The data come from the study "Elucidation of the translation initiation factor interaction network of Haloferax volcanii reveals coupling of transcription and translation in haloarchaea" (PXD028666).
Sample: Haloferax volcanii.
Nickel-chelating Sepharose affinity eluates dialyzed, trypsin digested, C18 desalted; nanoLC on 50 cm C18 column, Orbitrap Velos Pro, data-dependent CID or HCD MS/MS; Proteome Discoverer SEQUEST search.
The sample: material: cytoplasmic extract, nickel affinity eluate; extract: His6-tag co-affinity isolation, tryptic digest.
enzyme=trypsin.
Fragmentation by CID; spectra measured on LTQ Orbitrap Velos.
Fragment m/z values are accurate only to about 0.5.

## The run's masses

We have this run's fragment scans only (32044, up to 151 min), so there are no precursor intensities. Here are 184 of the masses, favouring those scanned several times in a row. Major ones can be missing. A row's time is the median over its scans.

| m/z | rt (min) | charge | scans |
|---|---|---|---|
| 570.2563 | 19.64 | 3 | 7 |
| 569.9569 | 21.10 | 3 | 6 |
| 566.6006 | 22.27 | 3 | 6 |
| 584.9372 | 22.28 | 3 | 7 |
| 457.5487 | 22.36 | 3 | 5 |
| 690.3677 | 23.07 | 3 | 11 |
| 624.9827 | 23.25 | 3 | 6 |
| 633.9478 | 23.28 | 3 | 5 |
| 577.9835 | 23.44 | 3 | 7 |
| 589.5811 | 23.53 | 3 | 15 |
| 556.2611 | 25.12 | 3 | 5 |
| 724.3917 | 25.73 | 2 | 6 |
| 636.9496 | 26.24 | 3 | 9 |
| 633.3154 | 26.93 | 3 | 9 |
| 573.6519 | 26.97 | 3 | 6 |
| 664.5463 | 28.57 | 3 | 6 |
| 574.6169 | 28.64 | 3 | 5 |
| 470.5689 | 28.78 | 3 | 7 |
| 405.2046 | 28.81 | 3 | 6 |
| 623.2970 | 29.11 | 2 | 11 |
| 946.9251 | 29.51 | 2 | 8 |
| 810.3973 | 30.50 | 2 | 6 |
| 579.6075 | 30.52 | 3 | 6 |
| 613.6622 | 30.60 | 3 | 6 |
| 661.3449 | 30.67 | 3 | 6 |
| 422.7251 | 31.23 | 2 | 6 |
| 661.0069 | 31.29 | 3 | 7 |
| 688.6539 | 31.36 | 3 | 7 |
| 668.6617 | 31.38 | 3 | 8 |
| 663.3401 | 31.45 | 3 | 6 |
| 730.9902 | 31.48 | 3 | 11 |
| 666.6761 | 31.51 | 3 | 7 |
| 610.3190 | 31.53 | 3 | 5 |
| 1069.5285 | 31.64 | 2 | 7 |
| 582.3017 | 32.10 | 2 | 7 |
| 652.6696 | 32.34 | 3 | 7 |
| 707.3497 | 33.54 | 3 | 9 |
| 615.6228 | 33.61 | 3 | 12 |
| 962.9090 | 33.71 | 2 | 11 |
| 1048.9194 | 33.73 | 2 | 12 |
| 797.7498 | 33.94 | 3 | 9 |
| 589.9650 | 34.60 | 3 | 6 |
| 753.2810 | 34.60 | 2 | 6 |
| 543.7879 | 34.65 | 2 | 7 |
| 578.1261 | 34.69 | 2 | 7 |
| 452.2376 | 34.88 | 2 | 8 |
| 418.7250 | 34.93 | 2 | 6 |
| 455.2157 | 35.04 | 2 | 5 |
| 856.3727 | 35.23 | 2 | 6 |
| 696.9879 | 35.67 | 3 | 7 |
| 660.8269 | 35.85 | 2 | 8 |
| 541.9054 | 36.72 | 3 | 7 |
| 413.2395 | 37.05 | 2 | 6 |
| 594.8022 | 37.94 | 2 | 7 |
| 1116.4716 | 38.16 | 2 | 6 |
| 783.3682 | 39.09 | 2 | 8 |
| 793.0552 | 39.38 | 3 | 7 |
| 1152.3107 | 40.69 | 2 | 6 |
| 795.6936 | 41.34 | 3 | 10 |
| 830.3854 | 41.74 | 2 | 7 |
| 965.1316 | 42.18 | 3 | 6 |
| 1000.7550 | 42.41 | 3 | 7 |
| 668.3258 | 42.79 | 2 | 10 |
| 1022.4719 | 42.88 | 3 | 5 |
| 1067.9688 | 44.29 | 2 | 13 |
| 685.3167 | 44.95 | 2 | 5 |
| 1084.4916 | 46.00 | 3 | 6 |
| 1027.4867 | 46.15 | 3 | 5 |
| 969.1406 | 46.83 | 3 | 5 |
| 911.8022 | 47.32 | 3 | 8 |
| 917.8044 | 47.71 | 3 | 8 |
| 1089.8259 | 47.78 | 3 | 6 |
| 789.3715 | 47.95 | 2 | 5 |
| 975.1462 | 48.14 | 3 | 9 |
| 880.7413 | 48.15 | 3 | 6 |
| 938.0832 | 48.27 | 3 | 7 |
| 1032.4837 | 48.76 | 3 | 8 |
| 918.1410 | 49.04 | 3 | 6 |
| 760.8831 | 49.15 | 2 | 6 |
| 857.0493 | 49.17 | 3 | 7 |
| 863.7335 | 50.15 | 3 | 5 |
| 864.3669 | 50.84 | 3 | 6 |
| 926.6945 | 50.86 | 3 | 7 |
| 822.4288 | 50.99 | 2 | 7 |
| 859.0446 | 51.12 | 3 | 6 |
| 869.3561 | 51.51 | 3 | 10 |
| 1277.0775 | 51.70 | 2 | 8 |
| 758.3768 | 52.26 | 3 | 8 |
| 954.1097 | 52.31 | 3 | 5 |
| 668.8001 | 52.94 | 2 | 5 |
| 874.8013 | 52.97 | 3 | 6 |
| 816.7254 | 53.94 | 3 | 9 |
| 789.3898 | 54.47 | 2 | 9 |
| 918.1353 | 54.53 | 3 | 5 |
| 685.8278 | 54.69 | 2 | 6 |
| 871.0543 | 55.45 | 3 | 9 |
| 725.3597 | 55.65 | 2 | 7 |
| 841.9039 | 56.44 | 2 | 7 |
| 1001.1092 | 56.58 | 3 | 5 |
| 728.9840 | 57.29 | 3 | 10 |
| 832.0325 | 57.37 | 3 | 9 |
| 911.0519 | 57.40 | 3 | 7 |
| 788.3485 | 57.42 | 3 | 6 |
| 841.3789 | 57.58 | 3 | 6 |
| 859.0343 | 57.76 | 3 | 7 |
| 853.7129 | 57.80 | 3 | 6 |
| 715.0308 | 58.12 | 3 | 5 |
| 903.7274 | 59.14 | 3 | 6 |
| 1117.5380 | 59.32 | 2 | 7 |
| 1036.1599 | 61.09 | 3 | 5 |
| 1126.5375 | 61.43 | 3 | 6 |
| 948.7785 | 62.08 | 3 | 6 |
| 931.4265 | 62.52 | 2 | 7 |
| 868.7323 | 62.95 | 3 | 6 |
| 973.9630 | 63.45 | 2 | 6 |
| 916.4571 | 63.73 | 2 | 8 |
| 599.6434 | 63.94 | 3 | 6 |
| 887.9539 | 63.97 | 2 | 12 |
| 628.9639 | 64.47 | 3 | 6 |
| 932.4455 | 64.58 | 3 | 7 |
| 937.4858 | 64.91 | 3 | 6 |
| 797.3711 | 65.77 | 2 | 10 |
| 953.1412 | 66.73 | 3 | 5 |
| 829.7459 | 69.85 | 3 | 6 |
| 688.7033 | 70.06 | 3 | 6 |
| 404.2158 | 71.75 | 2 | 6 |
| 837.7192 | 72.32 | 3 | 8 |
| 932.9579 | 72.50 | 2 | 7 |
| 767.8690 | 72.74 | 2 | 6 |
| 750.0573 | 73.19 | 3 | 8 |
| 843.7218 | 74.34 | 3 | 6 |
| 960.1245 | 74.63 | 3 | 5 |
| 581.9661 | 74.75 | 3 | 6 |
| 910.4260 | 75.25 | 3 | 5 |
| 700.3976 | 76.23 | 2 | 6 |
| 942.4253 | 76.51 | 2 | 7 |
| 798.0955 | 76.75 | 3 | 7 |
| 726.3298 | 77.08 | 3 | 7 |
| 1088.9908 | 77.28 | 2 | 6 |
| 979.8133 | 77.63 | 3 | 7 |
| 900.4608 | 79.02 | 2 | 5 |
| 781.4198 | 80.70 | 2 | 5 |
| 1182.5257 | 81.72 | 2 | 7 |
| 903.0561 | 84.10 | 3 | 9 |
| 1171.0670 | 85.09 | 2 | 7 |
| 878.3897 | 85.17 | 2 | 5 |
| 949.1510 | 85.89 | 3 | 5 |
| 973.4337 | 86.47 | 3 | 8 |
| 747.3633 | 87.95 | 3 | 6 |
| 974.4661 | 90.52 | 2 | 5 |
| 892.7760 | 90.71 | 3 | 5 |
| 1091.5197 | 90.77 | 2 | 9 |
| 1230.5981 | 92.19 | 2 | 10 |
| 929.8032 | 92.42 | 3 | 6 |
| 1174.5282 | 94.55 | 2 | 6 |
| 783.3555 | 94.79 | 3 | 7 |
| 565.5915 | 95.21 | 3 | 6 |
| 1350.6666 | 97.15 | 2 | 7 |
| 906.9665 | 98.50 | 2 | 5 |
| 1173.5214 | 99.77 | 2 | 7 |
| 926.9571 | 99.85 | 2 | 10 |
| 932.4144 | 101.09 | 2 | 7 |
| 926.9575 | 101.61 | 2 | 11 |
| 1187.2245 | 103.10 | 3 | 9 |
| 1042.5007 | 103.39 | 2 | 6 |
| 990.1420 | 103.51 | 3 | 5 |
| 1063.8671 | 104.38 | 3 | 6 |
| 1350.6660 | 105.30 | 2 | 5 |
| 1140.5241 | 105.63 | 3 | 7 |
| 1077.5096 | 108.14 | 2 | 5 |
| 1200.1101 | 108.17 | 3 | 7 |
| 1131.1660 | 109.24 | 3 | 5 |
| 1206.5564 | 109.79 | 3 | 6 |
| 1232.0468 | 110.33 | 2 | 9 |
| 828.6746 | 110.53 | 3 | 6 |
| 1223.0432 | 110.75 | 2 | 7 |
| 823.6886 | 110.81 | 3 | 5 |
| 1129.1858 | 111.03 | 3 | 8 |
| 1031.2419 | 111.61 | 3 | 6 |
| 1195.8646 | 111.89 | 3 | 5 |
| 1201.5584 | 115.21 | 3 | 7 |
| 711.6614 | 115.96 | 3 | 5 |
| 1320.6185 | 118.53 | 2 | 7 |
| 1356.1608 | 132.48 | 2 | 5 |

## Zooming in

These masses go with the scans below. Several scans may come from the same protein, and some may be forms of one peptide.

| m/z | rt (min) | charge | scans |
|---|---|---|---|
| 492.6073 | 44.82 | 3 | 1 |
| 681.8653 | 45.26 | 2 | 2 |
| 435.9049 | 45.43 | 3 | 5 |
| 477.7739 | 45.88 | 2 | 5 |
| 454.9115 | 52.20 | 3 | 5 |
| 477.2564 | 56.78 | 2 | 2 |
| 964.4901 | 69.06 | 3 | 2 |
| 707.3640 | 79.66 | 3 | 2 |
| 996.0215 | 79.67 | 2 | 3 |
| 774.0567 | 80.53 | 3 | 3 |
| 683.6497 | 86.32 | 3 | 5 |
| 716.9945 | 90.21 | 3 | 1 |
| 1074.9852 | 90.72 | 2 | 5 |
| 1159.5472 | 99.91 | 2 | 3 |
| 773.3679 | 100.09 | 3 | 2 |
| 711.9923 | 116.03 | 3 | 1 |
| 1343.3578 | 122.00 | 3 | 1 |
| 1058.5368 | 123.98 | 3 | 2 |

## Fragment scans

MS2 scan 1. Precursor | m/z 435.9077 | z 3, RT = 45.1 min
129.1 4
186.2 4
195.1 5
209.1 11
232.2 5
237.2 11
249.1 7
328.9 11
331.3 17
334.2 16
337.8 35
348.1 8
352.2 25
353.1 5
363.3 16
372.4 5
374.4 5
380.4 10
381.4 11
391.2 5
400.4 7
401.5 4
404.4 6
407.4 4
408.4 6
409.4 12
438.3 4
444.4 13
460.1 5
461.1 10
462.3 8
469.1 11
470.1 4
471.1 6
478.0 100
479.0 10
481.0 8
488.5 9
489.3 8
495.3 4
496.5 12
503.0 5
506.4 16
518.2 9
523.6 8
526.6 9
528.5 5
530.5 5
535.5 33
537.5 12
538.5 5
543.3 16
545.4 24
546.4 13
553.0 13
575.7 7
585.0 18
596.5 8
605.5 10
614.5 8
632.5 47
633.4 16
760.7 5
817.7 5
Top hit: HVDHGKSTLVGR (confidence 99%)
Source protein: Elongation factor 1-alpha (tuf, A0A6C0USX6)
Peak annotations:
232.2 → y2
331.3 → y3
444.4 → y4
545.4 → y5
632.5 → y6
760.7 → y7
817.7 → y8
409.4 → y8^2+
478.0 → y9^2+
535.5 → y10^2+
585.0 → y11^2+
237.2 → b2
352.2 → b3
337.8 → b6^2+
488.5 → b9^2+
334.2 → b3-18
328.9 → b6-18^2+
353.1 → b3 13C
633.4 → y6 13C

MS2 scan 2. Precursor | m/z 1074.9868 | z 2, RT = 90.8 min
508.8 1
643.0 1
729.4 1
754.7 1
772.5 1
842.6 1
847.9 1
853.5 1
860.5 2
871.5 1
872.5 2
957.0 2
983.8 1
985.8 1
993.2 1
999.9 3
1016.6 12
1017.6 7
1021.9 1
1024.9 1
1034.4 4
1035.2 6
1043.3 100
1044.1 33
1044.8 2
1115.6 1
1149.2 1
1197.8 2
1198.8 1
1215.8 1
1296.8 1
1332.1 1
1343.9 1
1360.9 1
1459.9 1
Top hit: GGFEFAYVM[+15.9949]DNLAEERER (confidence 90%)
Source protein: Elongation factor 1-alpha (tuf, A0A6C0USX6)
Peak annotations:
1016.6 → y8
1017.6 → y8 13C

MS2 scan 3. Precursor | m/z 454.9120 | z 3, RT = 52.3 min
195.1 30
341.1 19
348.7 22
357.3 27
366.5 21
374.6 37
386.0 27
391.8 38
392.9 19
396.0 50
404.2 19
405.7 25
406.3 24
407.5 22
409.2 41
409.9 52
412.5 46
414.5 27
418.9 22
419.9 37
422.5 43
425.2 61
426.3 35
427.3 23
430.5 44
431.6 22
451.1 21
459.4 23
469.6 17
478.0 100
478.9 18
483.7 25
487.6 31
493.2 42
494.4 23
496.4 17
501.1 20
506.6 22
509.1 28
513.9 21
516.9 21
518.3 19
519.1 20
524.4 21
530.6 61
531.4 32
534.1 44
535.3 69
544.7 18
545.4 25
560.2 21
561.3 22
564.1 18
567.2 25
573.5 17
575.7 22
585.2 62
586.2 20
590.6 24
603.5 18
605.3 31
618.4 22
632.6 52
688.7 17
Compared with scan 1, the neutral mass is about 57.01 Da heavier. The peaks in common include that scan's y5, y6, y9^2+, y10^2+ and y11^2+. Moved by the same mass, divided by the ion's charge: scan 1's b6^2+ to 366.5 (b7^2+ here), b9^2+ to 516.9 (b10^2+ here).
Top hit: GHVDHGKSTLVGR (confidence 98%)
Source protein: Elongation factor 1-alpha (tuf, A0A6C0USX6)
Peak annotations:
545.4 → y5
632.6 → y6
478.0 → y9^2+
535.3 → y10^2+
585.2 → y11^2+
195.1 → b2
366.5 → b7^2+
516.9 → b10^2+
409.2 → b4 or y8^2+

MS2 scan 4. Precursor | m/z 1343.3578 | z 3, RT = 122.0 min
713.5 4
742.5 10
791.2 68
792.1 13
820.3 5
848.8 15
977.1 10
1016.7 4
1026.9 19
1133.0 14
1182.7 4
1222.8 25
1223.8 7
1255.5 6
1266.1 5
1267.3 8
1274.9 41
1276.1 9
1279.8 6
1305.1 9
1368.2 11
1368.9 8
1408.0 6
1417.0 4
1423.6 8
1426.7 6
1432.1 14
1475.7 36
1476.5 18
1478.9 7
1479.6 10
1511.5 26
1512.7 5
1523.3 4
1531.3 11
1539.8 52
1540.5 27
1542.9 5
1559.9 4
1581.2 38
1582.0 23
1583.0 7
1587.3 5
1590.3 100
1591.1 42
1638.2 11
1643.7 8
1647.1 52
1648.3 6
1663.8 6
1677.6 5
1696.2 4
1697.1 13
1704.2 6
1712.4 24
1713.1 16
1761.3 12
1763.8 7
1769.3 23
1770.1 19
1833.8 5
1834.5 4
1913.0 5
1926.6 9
Top hit: DFVKNMITGASQADNAVLVVAADDGVAPQ[+0.9840]TREHVFLAR as its M+1 isotope (confidence 80%) or DFVKNMITGASQADN[+0.9840]AVLVVAADDGVAPQTREHVFLAR as its M+1 isotope (confidence 5%)
Source protein: Elongation factor 1-alpha (tuf, A0A6C0USX6)
Peak annotations (top candidate):
742.5 → y6
1697.1 → y15
1182.7 → y22^2+
1368.2 → y26^2+
1475.7 → y28^2+
1511.5 → y29^2+
1539.8 → y30^2+
1590.3 → y31^2+
1647.1 → y32^2+
1833.8 → y35^2+
1305.1 → y37^3+
848.8 → b7
1478.9 → b14
1643.7 → b32^2+
1408.0 → y12-18
1423.6 → y27-18^2+
1638.2 → y32-18^2+
1274.9 → b12-18 or y24^2+

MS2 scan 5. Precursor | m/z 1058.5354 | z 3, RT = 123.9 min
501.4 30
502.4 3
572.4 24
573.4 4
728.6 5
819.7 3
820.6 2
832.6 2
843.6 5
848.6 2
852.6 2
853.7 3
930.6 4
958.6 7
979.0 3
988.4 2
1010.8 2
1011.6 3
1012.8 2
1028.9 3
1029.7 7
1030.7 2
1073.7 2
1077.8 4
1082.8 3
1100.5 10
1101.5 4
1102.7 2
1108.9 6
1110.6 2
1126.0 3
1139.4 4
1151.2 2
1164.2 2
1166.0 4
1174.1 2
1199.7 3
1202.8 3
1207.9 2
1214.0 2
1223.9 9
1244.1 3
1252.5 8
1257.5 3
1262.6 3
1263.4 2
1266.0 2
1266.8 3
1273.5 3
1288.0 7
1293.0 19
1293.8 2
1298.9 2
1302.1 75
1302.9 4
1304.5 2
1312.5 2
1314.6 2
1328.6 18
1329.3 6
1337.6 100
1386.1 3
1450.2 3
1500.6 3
Top hit: DFVKNMITGASQADNAVLVVAADDGVAPQTR (confidence 99%)
Source protein: Elongation factor 1-alpha (tuf, A0A6C0USX6)
Peak annotations:
501.4 → y4
572.4 → y5
728.6 → y7
843.6 → y8
958.6 → y9
1029.7 → y10
1199.7 → y12
1298.9 → y13
1077.8 → b10
832.6 → b16^2+
1108.9 → b22^2+
1223.9 → b24^2+
1252.5 → b25^2+
1302.1 → b26^2+
1337.6 → b27^2+
1011.6 → y10-18
1293.0 → b26-18^2+
1328.6 → b27-18^2+
1100.5 → y11 or b22-17^2+
502.4 → y4 13C
573.4 → y5 13C
1030.7 → y10 13C

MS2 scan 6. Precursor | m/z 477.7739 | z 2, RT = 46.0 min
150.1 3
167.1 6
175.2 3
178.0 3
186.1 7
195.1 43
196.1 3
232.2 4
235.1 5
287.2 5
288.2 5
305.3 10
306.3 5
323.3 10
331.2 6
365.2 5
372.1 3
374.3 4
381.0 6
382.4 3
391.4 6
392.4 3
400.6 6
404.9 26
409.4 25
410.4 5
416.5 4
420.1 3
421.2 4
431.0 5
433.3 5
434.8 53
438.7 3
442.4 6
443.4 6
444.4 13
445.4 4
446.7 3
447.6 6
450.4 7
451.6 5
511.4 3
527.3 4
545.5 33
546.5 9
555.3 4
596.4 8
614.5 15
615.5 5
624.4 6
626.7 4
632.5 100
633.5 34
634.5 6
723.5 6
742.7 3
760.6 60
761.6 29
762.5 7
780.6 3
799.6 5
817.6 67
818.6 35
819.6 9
Compared with scan 1, the neutral mass is about 351.17 Da lighter. The peaks in common include scan 1's y2, y3, y4, y5, y6, y7, y8 and y8^2+.
Top hit: HGKSTLVGR (confidence 90%)
Source protein: Elongation factor 1-alpha (tuf, A0A6C0USX6)
Peak annotations:
175.2 → y1
232.2 → y2
331.2 → y3
444.4 → y4
545.5 → y5
632.5 → y6
760.6 → y7
817.6 → y8
409.4 → y8^2+
195.1 → b2
323.3 → b3
511.4 → b5
624.4 → b6
723.5 → b7
780.6 → b8
614.5 → y6-18
799.6 → y8-18
305.3 → b3-18
167.1 → a2
596.4 → a6
445.4 → y4 13C
546.5 → y5 13C
633.5 → y6 13C
761.6 → y7 13C
818.6 → y8 13C

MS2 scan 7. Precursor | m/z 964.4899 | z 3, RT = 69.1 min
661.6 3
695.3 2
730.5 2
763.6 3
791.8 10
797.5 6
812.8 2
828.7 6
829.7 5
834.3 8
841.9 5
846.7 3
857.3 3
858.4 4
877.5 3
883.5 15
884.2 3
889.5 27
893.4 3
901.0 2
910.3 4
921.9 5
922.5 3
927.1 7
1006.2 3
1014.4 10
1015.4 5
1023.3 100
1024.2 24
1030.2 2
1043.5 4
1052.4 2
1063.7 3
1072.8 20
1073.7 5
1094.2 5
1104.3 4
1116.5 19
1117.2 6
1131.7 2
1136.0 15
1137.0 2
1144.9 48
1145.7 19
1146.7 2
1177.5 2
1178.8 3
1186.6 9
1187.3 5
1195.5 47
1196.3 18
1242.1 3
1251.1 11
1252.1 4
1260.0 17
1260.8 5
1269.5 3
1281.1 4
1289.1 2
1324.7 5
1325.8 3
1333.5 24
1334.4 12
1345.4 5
Top hit: LLFETGSVPEHVIEQHREEAEEKGK (confidence 90%)
Source protein: Elongation factor 1-alpha (tuf, A0A6C0USX6)
Peak annotations:
791.8 → y13^2+
1023.3 → y17^2+
1072.8 → y18^2+
1144.9 → y20^2+
1195.5 → y21^2+
1260.0 → y22^2+
1333.5 → y23^2+
889.5 → y23^3+
1116.5 → y19^2+ or b19^2+
1186.6 → y21-17^2+ or y21-18^2+
1251.1 → y22-17^2+ or y22-18^2+

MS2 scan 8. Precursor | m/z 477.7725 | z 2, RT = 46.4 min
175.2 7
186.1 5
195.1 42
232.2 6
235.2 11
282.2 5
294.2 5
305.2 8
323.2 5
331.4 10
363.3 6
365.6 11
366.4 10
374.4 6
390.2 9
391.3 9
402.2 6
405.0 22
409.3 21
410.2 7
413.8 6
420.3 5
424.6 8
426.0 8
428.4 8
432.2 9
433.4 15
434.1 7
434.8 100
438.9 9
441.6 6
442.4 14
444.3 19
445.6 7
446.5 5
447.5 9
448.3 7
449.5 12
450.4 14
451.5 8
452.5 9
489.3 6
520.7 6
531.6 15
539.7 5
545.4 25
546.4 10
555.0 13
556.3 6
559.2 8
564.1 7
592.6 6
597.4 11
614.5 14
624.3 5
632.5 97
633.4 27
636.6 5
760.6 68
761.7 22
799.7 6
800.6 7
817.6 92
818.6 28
The same precursor as scan 6 and at about the same time. Recurring here: that scan's y2, y3, y4, y5, y6, y7, y8 and y8^2+.
Top hit: HGKSTLVGR (confidence 90%)
Source protein: Elongation factor 1-alpha (tuf, A0A6C0USX6)
Peak annotations:
175.2 → y1
232.2 → y2
331.4 → y3
444.3 → y4
545.4 → y5
632.5 → y6
760.6 → y7
817.6 → y8
409.3 → y8^2+
195.1 → b2
323.2 → b3
624.3 → b6
614.5 → y6-18
799.7 → y8-18
800.6 → y8-17
305.2 → b3-18
546.4 → y5 13C
633.4 → y6 13C
761.7 → y7 13C
818.6 → y8 13C

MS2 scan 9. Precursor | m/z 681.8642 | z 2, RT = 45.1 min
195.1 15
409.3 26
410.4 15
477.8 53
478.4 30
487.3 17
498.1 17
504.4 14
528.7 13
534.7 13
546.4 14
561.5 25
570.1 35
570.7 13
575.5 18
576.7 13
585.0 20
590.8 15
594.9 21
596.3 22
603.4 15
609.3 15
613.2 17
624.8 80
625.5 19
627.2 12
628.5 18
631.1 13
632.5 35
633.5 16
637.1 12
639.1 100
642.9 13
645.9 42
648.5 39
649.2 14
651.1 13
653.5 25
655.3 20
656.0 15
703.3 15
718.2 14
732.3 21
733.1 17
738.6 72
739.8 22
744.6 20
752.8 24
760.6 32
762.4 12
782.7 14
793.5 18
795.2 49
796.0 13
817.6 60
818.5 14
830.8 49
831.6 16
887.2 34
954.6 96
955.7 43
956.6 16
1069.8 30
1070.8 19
The same neutral mass as scan 3, at another charge, but 7 min earlier. The peaks in common include that scan's b2, y6, y9^2+ and y11^2+.
Top hit: GHVDHGKSTLVGR (confidence 99%)
Source protein: Elongation factor 1-alpha (tuf, A0A6C0USX6)
Peak annotations:
632.5 → y6
760.6 → y7
817.6 → y8
954.6 → y9
477.8 → y9^2+
1069.8 → y10
585.0 → y11^2+
653.5 → y12^2+
195.1 → b2
409.3 → b4
546.4 → b5
603.4 → b6
633.5 → y6 13C
955.7 → y9 13C
1070.8 → y10 13C

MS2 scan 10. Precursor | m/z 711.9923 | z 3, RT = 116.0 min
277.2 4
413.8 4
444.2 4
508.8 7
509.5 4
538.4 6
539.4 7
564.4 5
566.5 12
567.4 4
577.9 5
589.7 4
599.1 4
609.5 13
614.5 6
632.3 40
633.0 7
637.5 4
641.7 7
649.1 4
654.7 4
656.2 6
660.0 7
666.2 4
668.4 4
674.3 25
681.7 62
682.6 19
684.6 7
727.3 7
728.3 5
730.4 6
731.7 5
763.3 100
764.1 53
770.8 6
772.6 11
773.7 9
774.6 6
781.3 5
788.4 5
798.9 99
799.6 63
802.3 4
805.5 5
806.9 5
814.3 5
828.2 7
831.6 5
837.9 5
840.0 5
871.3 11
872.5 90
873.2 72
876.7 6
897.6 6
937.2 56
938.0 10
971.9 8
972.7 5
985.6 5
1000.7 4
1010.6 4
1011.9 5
Top hit: GGFEFAYVMDN[+0.9840]LAEERER (confidence 80%) or none of these (confidence 20%)
Source protein: Elongation factor 1-alpha (tuf, A0A6C0USX6), if the peptide is right
Peak annotations:
632.3 → y10^2+
681.7 → y11^2+
763.3 → y12^2+
798.9 → y13^2+
872.5 → y14^2+
937.2 → y15^2+
1010.6 → y16^2+
674.3 → y16^3+
538.4 → b5
609.5 → b6
871.3 → b8
772.6 → b7 or y6-17

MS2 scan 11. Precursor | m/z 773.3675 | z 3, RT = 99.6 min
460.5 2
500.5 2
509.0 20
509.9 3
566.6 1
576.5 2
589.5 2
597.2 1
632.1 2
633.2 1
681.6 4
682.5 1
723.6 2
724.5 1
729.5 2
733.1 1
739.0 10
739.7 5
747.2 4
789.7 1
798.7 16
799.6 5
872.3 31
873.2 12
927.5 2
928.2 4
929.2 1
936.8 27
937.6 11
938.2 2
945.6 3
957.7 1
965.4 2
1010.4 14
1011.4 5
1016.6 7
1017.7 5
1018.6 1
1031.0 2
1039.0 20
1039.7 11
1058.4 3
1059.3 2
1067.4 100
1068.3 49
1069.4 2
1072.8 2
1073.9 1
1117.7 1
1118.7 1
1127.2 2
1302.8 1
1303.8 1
Top hit: GKGGFEFAYVMDNLAEERER (confidence 99%)
Source protein: Elongation factor 1-alpha (tuf, A0A6C0USX6)
Peak annotations:
589.5 → y4
1016.6 → y8
681.6 → y11^2+
798.7 → y13^2+
872.3 → y14^2+
936.8 → y15^2+
1010.4 → y16^2+
1039.0 → y17^2+
1067.4 → y18^2+
1072.8 → b19^2+
927.5 → y15-18^2+
509.0 → y8^2+ or y12^3+
1017.7 → y8 13C

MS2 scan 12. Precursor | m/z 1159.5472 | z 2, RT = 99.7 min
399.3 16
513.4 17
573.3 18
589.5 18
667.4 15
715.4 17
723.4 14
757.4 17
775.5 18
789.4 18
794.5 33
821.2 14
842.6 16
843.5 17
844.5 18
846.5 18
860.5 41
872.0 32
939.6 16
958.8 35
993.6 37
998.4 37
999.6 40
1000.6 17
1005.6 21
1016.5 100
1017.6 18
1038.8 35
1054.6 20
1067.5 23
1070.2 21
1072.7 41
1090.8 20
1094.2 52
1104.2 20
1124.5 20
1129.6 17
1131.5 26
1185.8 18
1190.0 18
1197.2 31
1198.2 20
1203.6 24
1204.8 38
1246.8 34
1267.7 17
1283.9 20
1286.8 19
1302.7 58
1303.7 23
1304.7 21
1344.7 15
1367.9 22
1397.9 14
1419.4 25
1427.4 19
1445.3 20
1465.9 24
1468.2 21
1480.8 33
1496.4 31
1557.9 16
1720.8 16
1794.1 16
Same neutral mass as scan 11, in a different charge state and at about the same time. Recurring here: scan 11's b19^2+, y4, y8, y14^2+ and y17^2+.
Top hit: GKGGFEFAYVMDNLAEERER (confidence 90%)
Source protein: Elongation factor 1-alpha (tuf, A0A6C0USX6)
Peak annotations:
589.5 → y4
789.4 → y6
1016.5 → y8
1131.5 → y9
872.0 → y14^2+
1038.8 → y17^2+
723.4 → b7
794.5 → b8
1302.7 → b12
1072.7 → b19^2+
1344.7 → y11-17
939.6 → b9-18
1017.6 → y8 13C
1303.7 → b12 13C

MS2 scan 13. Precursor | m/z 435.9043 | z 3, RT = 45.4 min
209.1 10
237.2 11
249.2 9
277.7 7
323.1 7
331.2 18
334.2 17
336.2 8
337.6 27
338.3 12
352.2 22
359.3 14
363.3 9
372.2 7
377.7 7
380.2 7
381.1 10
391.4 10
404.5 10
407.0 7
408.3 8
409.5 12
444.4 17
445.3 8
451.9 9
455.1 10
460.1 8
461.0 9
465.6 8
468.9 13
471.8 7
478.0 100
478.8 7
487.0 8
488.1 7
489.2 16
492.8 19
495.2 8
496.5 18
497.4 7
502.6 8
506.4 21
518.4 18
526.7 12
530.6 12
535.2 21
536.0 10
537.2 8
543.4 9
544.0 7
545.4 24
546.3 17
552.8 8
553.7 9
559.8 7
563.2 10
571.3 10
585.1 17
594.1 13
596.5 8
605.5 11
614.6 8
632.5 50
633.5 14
The same precursor as scan 1 and at about the same time. The peaks in common include that scan's b3, y3, y4, y5, y6, y8^2+, y9^2+ and y11^2+.
Top hit: HVDHGKSTLVGR (confidence 99%)
Source protein: Elongation factor 1-alpha (tuf, A0A6C0USX6)
Peak annotations:
331.2 → y3
444.4 → y4
545.4 → y5
632.5 → y6
409.5 → y8^2+
478.0 → y9^2+
585.1 → y11^2+
237.2 → b2
352.2 → b3
489.2 → b4
334.2 → b3-18
633.5 → y6 13C

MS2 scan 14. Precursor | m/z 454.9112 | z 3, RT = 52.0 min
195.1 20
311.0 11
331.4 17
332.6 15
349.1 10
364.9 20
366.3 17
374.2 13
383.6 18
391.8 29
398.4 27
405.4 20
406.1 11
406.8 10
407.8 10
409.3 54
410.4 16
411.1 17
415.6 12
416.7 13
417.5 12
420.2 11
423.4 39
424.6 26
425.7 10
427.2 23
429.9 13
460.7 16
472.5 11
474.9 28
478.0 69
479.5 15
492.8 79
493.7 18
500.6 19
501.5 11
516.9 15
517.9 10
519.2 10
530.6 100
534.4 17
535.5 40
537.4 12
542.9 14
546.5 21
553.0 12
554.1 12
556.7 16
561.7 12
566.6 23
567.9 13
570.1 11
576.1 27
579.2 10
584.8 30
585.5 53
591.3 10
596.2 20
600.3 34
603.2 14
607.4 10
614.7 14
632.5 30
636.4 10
Same neutral mass as scan 9, at another charge, but 7 min later. Shared peaks include that scan's b2, b5, y6 and y9^2+.
Top hit: GHVDHGKSTLVGR (confidence 98%)
Source protein: Elongation factor 1-alpha (tuf, A0A6C0USX6)
Peak annotations:
331.4 → y3
632.5 → y6
478.0 → y9^2+
535.5 → y10^2+
195.1 → b2
546.5 → b5
366.3 → b7^2+
516.9 → b10^2+
566.6 → b11^2+
409.3 → b4 or y8^2+

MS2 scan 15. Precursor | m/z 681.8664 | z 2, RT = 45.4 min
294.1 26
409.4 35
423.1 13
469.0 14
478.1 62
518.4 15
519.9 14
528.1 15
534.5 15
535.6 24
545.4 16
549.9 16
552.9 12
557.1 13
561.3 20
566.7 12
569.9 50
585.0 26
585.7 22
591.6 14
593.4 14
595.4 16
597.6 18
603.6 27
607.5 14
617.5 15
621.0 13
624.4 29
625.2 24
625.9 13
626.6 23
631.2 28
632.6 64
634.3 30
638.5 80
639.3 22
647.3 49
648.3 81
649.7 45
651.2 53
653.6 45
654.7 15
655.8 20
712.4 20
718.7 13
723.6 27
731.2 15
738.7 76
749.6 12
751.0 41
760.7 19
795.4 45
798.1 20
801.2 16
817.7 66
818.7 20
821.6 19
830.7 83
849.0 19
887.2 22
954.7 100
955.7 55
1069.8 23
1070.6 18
The same neutral mass as scan 3, at another charge, but 7 min earlier. Recurring here: that scan's y5, y6, y9^2+, y10^2+ and y11^2+.
Top hit: GHVDHGKSTLVGR (confidence 99%)
Source protein: Elongation factor 1-alpha (tuf, A0A6C0USX6)
Peak annotations:
545.4 → y5
632.6 → y6
760.7 → y7
817.7 → y8
954.7 → y9
478.1 → y9^2+
1069.8 → y10
535.6 → y10^2+
585.0 → y11^2+
653.6 → y12^2+
409.4 → b4
518.4 → a5
818.7 → y8 13C
955.7 → y9 13C
1070.6 → y10 13C

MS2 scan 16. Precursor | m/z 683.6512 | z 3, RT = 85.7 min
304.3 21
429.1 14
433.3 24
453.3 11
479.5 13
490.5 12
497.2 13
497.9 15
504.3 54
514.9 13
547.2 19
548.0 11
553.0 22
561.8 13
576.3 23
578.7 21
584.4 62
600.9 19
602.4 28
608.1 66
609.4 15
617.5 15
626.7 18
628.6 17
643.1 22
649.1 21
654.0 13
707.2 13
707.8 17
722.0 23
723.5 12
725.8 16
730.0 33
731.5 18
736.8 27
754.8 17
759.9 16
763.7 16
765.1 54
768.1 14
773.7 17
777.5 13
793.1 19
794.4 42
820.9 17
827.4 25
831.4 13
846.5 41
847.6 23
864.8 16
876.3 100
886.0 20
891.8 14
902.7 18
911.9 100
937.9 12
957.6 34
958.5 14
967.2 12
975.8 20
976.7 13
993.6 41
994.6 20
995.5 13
Compared with scan 12, this peptide measures about 269.15 Da lighter. Recurring here: that scan's b7 and b8. Moved by the same mass, divided by the ion's charge: that scan's b19^2+ to 937.9 (b17^2+ here).
Top hit: GKGGFEFAYVM[+15.9949]DNLAEER (confidence 99%)
Source protein: Elongation factor 1-alpha (tuf, A0A6C0USX6)
Peak annotations:
304.3 → y2
433.3 → y3
504.3 → y4
617.5 → y5
731.5 → y6
846.5 → y7
993.6 → y8
628.6 → y10^2+
576.3 → b6
723.5 → b7
794.4 → b8
957.6 → b9
479.5 → b9^2+
602.4 → b11^2+
773.7 → b14^2+
937.9 → b17^2+
847.6 → y7 13C
958.5 → b9 13C
994.6 → y8 13C

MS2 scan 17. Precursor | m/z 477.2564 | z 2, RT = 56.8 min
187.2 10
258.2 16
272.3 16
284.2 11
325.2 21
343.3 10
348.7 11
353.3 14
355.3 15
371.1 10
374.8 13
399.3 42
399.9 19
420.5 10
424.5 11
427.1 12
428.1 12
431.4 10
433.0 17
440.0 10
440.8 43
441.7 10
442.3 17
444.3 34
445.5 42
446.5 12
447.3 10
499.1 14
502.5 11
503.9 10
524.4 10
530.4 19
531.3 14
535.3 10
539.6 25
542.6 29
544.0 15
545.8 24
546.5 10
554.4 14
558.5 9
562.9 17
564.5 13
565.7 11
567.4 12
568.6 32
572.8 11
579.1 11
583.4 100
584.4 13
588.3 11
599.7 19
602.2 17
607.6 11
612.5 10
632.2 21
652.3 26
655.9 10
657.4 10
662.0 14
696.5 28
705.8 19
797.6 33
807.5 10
Top hit: GVTIDIAHQ (confidence 99%)
Source protein: Elongation factor 1-alpha (tuf, A0A6C0USX6)
Peak annotations:
284.2 → y2
355.3 → y3
583.4 → y5
696.5 → y6
797.6 → y7
399.3 → y7^2+
258.2 → b3
807.5 → b8
353.3 → b4-18
584.4 → y5 13C

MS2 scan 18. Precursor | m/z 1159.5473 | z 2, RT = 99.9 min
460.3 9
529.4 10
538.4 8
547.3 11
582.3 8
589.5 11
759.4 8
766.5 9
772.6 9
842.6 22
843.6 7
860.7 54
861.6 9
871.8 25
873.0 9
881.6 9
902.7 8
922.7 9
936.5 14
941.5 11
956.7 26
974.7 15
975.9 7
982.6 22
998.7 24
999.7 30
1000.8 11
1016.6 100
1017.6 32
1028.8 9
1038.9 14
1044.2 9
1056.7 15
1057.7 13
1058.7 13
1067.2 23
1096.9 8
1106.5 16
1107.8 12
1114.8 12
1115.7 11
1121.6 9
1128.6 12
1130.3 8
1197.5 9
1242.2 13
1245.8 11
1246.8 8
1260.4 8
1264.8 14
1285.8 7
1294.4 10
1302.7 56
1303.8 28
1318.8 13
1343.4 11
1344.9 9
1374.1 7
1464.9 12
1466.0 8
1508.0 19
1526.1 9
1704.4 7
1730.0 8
Same precursor as scan 12 and at about the same time. Recurring here: that scan's b12, y4 and y8.
Top hit: GKGGFEFAYVMDNLAEERER (confidence 90%)
Source protein: Elongation factor 1-alpha (tuf, A0A6C0USX6)
Peak annotations:
460.3 → y3
589.5 → y4
902.7 → y7
1016.6 → y8
936.5 → y15^2+
1067.2 → y18^2+
1056.7 → b10
1302.7 → b12
1730.0 → b16
772.6 → y6-17
998.7 → y8-18
1245.8 → y10-17
1285.8 → b12-17
766.5 → a8
1017.6 → y8 13C
1246.8 → y10-17 13C
1303.8 → b12 13C

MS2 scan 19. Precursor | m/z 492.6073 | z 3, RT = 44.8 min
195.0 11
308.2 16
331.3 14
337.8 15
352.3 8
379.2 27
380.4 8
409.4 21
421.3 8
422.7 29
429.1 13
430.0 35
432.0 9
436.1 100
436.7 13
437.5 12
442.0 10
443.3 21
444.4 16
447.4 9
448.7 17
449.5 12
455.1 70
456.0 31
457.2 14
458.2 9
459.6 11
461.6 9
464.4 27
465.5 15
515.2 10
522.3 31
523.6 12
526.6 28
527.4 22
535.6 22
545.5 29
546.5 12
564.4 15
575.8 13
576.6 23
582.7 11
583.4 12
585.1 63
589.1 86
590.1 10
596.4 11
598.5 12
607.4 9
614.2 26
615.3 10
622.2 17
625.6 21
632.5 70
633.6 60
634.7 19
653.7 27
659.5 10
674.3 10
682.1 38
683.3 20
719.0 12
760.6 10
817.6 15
Compared with scan 15, the neutral mass is about 113.08 Da heavier. Shared peaks include scan 15's y5, y6, y7, y8, y10^2+, y11^2+ and y12^2+. Moved by the same mass: scan 15's b4 to 522.3 (b5 here).
Top hit: IGHVDHGKSTLVGR (confidence 99%)
Source protein: Elongation factor 1-alpha (tuf, A0A6C0USX6)
Peak annotations:
331.3 → y3
545.5 → y5
632.5 → y6
760.6 → y7
817.6 → y8
409.4 → y8^2+
535.6 → y10^2+
585.1 → y11^2+
653.7 → y12^2+
436.1 → y12^3+
682.1 → y13^2+
455.1 → y13^3+
308.2 → b3
522.3 → b5
659.5 → b6
422.7 → b8^2+
546.5 → y5 13C

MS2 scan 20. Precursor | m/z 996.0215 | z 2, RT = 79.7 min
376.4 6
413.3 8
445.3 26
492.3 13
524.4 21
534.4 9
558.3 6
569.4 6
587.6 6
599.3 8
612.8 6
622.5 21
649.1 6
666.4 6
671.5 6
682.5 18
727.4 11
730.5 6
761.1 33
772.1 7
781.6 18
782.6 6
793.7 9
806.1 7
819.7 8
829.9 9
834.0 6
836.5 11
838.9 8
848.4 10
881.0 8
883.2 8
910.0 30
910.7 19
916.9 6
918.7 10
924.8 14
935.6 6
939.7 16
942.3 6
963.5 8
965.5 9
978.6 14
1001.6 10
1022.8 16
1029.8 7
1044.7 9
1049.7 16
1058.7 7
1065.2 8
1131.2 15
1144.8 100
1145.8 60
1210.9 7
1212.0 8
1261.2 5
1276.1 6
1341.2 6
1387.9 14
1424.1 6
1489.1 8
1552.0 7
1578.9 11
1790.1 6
Top hit: LLFETGSVPEHVIEQHR (confidence 99%)
Source protein: Elongation factor 1-alpha (tuf, A0A6C0USX6)
Peak annotations:
569.4 → y4
682.5 → y5
781.6 → y6
918.7 → y7
524.4 → y8^2+
1144.8 → y9
622.5 → y10^2+
1387.9 → y12
1489.1 → y13
883.2 → y15^2+
939.7 → y16^2+
1210.9 → b11
1552.0 → b14
1029.8 → y8-18
587.6 → b5-17
730.5 → b7-18
819.7 → a8
782.6 → y6 13C
1145.8 → y9 13C

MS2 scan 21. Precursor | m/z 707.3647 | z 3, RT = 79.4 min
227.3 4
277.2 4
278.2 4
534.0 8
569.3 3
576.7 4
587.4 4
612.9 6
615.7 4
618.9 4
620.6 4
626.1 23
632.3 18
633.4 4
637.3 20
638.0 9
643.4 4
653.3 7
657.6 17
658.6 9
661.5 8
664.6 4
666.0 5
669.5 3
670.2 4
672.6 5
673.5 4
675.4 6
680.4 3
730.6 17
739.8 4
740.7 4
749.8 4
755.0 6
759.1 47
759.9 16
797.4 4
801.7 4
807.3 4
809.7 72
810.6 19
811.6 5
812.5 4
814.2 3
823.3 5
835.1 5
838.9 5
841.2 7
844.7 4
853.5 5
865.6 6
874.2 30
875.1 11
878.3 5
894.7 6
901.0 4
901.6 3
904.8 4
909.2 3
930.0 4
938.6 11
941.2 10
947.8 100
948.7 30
Compared with scan 7, the neutral mass is about 771.38 Da lighter. Shifted by that mass, divided by the ion's charge: scan 7's y17^2+ to 637.3 (y10^2+ here), y20^2+ to 759.1 (y13^2+ here), y21^2+ to 809.7 (y14^2+ here), y22^2+ to 874.2 (y15^2+ here), y23^2+ to 947.8 (y16^2+ here).
Top hit: LLFETGSVPEHVIEQHRE (confidence 99%)
Source protein: Elongation factor 1-alpha (tuf, A0A6C0USX6)
Peak annotations:
569.3 → y4
637.3 → y10^2+
730.6 → y12^2+
759.1 → y13^2+
809.7 → y14^2+
874.2 → y15^2+
947.8 → y16^2+
632.3 → y16^3+
227.3 → b2
661.5 → b6
909.2 → b16^2+
938.6 → y16-18^2+

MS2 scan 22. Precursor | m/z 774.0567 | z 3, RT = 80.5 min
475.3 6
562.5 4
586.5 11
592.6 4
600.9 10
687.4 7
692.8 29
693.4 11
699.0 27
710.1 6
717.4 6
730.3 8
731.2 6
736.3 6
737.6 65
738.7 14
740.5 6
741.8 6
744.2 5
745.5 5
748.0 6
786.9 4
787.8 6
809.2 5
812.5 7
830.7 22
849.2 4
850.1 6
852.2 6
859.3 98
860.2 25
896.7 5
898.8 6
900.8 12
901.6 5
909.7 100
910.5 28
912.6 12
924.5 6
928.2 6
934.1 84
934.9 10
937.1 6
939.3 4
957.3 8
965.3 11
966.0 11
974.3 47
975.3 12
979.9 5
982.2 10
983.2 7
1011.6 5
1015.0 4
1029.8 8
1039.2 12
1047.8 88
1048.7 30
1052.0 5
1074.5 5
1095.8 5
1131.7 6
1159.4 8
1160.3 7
Relative to scan 21, this peptide measures about 200.08 Da heavier. Moved by the same mass, divided by the ion's charge: scan 21's y10^2+ to 737.6 (y12^2+ here), y12^2+ to 830.7 (y14^2+ here), y13^2+ to 859.3 (y15^2+ here), y14^2+ to 909.7 (y16^2+ here), y15^2+ to 974.3 (y17^2+ here).
Top hit: LLFETGSVPEHVIEQHREEA (confidence 99%)
Source protein: Elongation factor 1-alpha (tuf, A0A6C0USX6)
Peak annotations:
1011.6 → y8
737.6 → y12^2+
786.9 → y13^2+
830.7 → y14^2+
859.3 → y15^2+
909.7 → y16^2+
974.3 → y17^2+
1047.8 → y18^2+
699.0 → y18^3+

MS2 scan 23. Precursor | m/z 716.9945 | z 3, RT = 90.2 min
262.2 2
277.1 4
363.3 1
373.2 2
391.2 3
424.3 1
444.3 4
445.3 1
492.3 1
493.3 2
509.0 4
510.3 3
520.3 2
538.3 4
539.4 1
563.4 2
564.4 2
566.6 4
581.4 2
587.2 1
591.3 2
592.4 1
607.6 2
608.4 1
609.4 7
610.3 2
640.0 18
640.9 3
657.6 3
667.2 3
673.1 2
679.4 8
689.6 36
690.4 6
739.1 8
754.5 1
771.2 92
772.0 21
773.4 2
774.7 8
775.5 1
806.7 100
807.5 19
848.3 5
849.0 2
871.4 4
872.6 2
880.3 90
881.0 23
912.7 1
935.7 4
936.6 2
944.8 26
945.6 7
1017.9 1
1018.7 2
Top hit: GGFEFAYVM[+15.9949]DNLAEERER (confidence 99%)
Source protein: Elongation factor 1-alpha (tuf, A0A6C0USX6)
Peak annotations:
566.6 → y9^2+
640.0 → y10^2+
689.6 → y11^2+
771.2 → y12^2+
806.7 → y13^2+
880.3 → y14^2+
944.8 → y15^2+
679.4 → y16^3+
391.2 → b4
538.3 → b5
609.4 → b6
871.4 → b8
539.4 → b5 13C
610.3 → b6 13C
872.6 → b8 13C

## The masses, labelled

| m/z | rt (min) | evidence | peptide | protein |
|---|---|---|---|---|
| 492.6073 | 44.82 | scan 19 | IGHVDHGKSTLVGR | tuf |
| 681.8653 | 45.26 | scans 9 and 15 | GHVDHGKSTLVGR | tuf |
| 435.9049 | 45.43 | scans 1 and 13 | HVDHGKSTLVGR | tuf |
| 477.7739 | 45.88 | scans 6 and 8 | HGKSTLVGR | tuf |
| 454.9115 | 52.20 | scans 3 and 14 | GHVDHGKSTLVGR | tuf |
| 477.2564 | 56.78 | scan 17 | GVTIDIAHQ | tuf |
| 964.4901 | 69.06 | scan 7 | LLFETGSVPEHVIEQHREEAEEKGK | tuf |
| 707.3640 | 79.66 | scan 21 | LLFETGSVPEHVIEQHRE | tuf |
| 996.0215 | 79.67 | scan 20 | LLFETGSVPEHVIEQHR | tuf |
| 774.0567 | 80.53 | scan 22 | LLFETGSVPEHVIEQHREEA | tuf |
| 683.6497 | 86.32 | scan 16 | GKGGFEFAYVM[+15.9949]DNLAEER | tuf |
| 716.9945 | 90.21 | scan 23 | GGFEFAYVM[+15.9949]DNLAEERER | tuf |
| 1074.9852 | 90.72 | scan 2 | GGFEFAYVM[+15.9949]DNLAEERER | tuf |
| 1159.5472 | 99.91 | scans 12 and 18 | GKGGFEFAYVMDNLAEERER | tuf |
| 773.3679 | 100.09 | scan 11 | GKGGFEFAYVMDNLAEERER | tuf |
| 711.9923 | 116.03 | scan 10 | GGFEFAYVMDN[+0.9840]LAEERER (uncertain) | tuf, if the peptide is right |
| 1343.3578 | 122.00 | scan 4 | DFVKNMITGASQADNAVLVVAADDGVAPQ[+0.9840]TREHVFLAR as its M+1 isotope (uncertain) | tuf |
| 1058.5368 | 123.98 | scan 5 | DFVKNMITGASQADNAVLVVAADDGVAPQTR | tuf |

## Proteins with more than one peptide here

- Scans 1, 2, 3, 4, 5, 6, 7, 8, 9, 11, 12, 13, 14, 15, 16, 17, 18, 19, 20, 21, 22 and 23: 14 peptides of Elongation factor 1-alpha (tuf, A0A6C0USX6). These scans cover residues 12-77 and 96-133 of its 421 residues. Scan 10 may belong here too.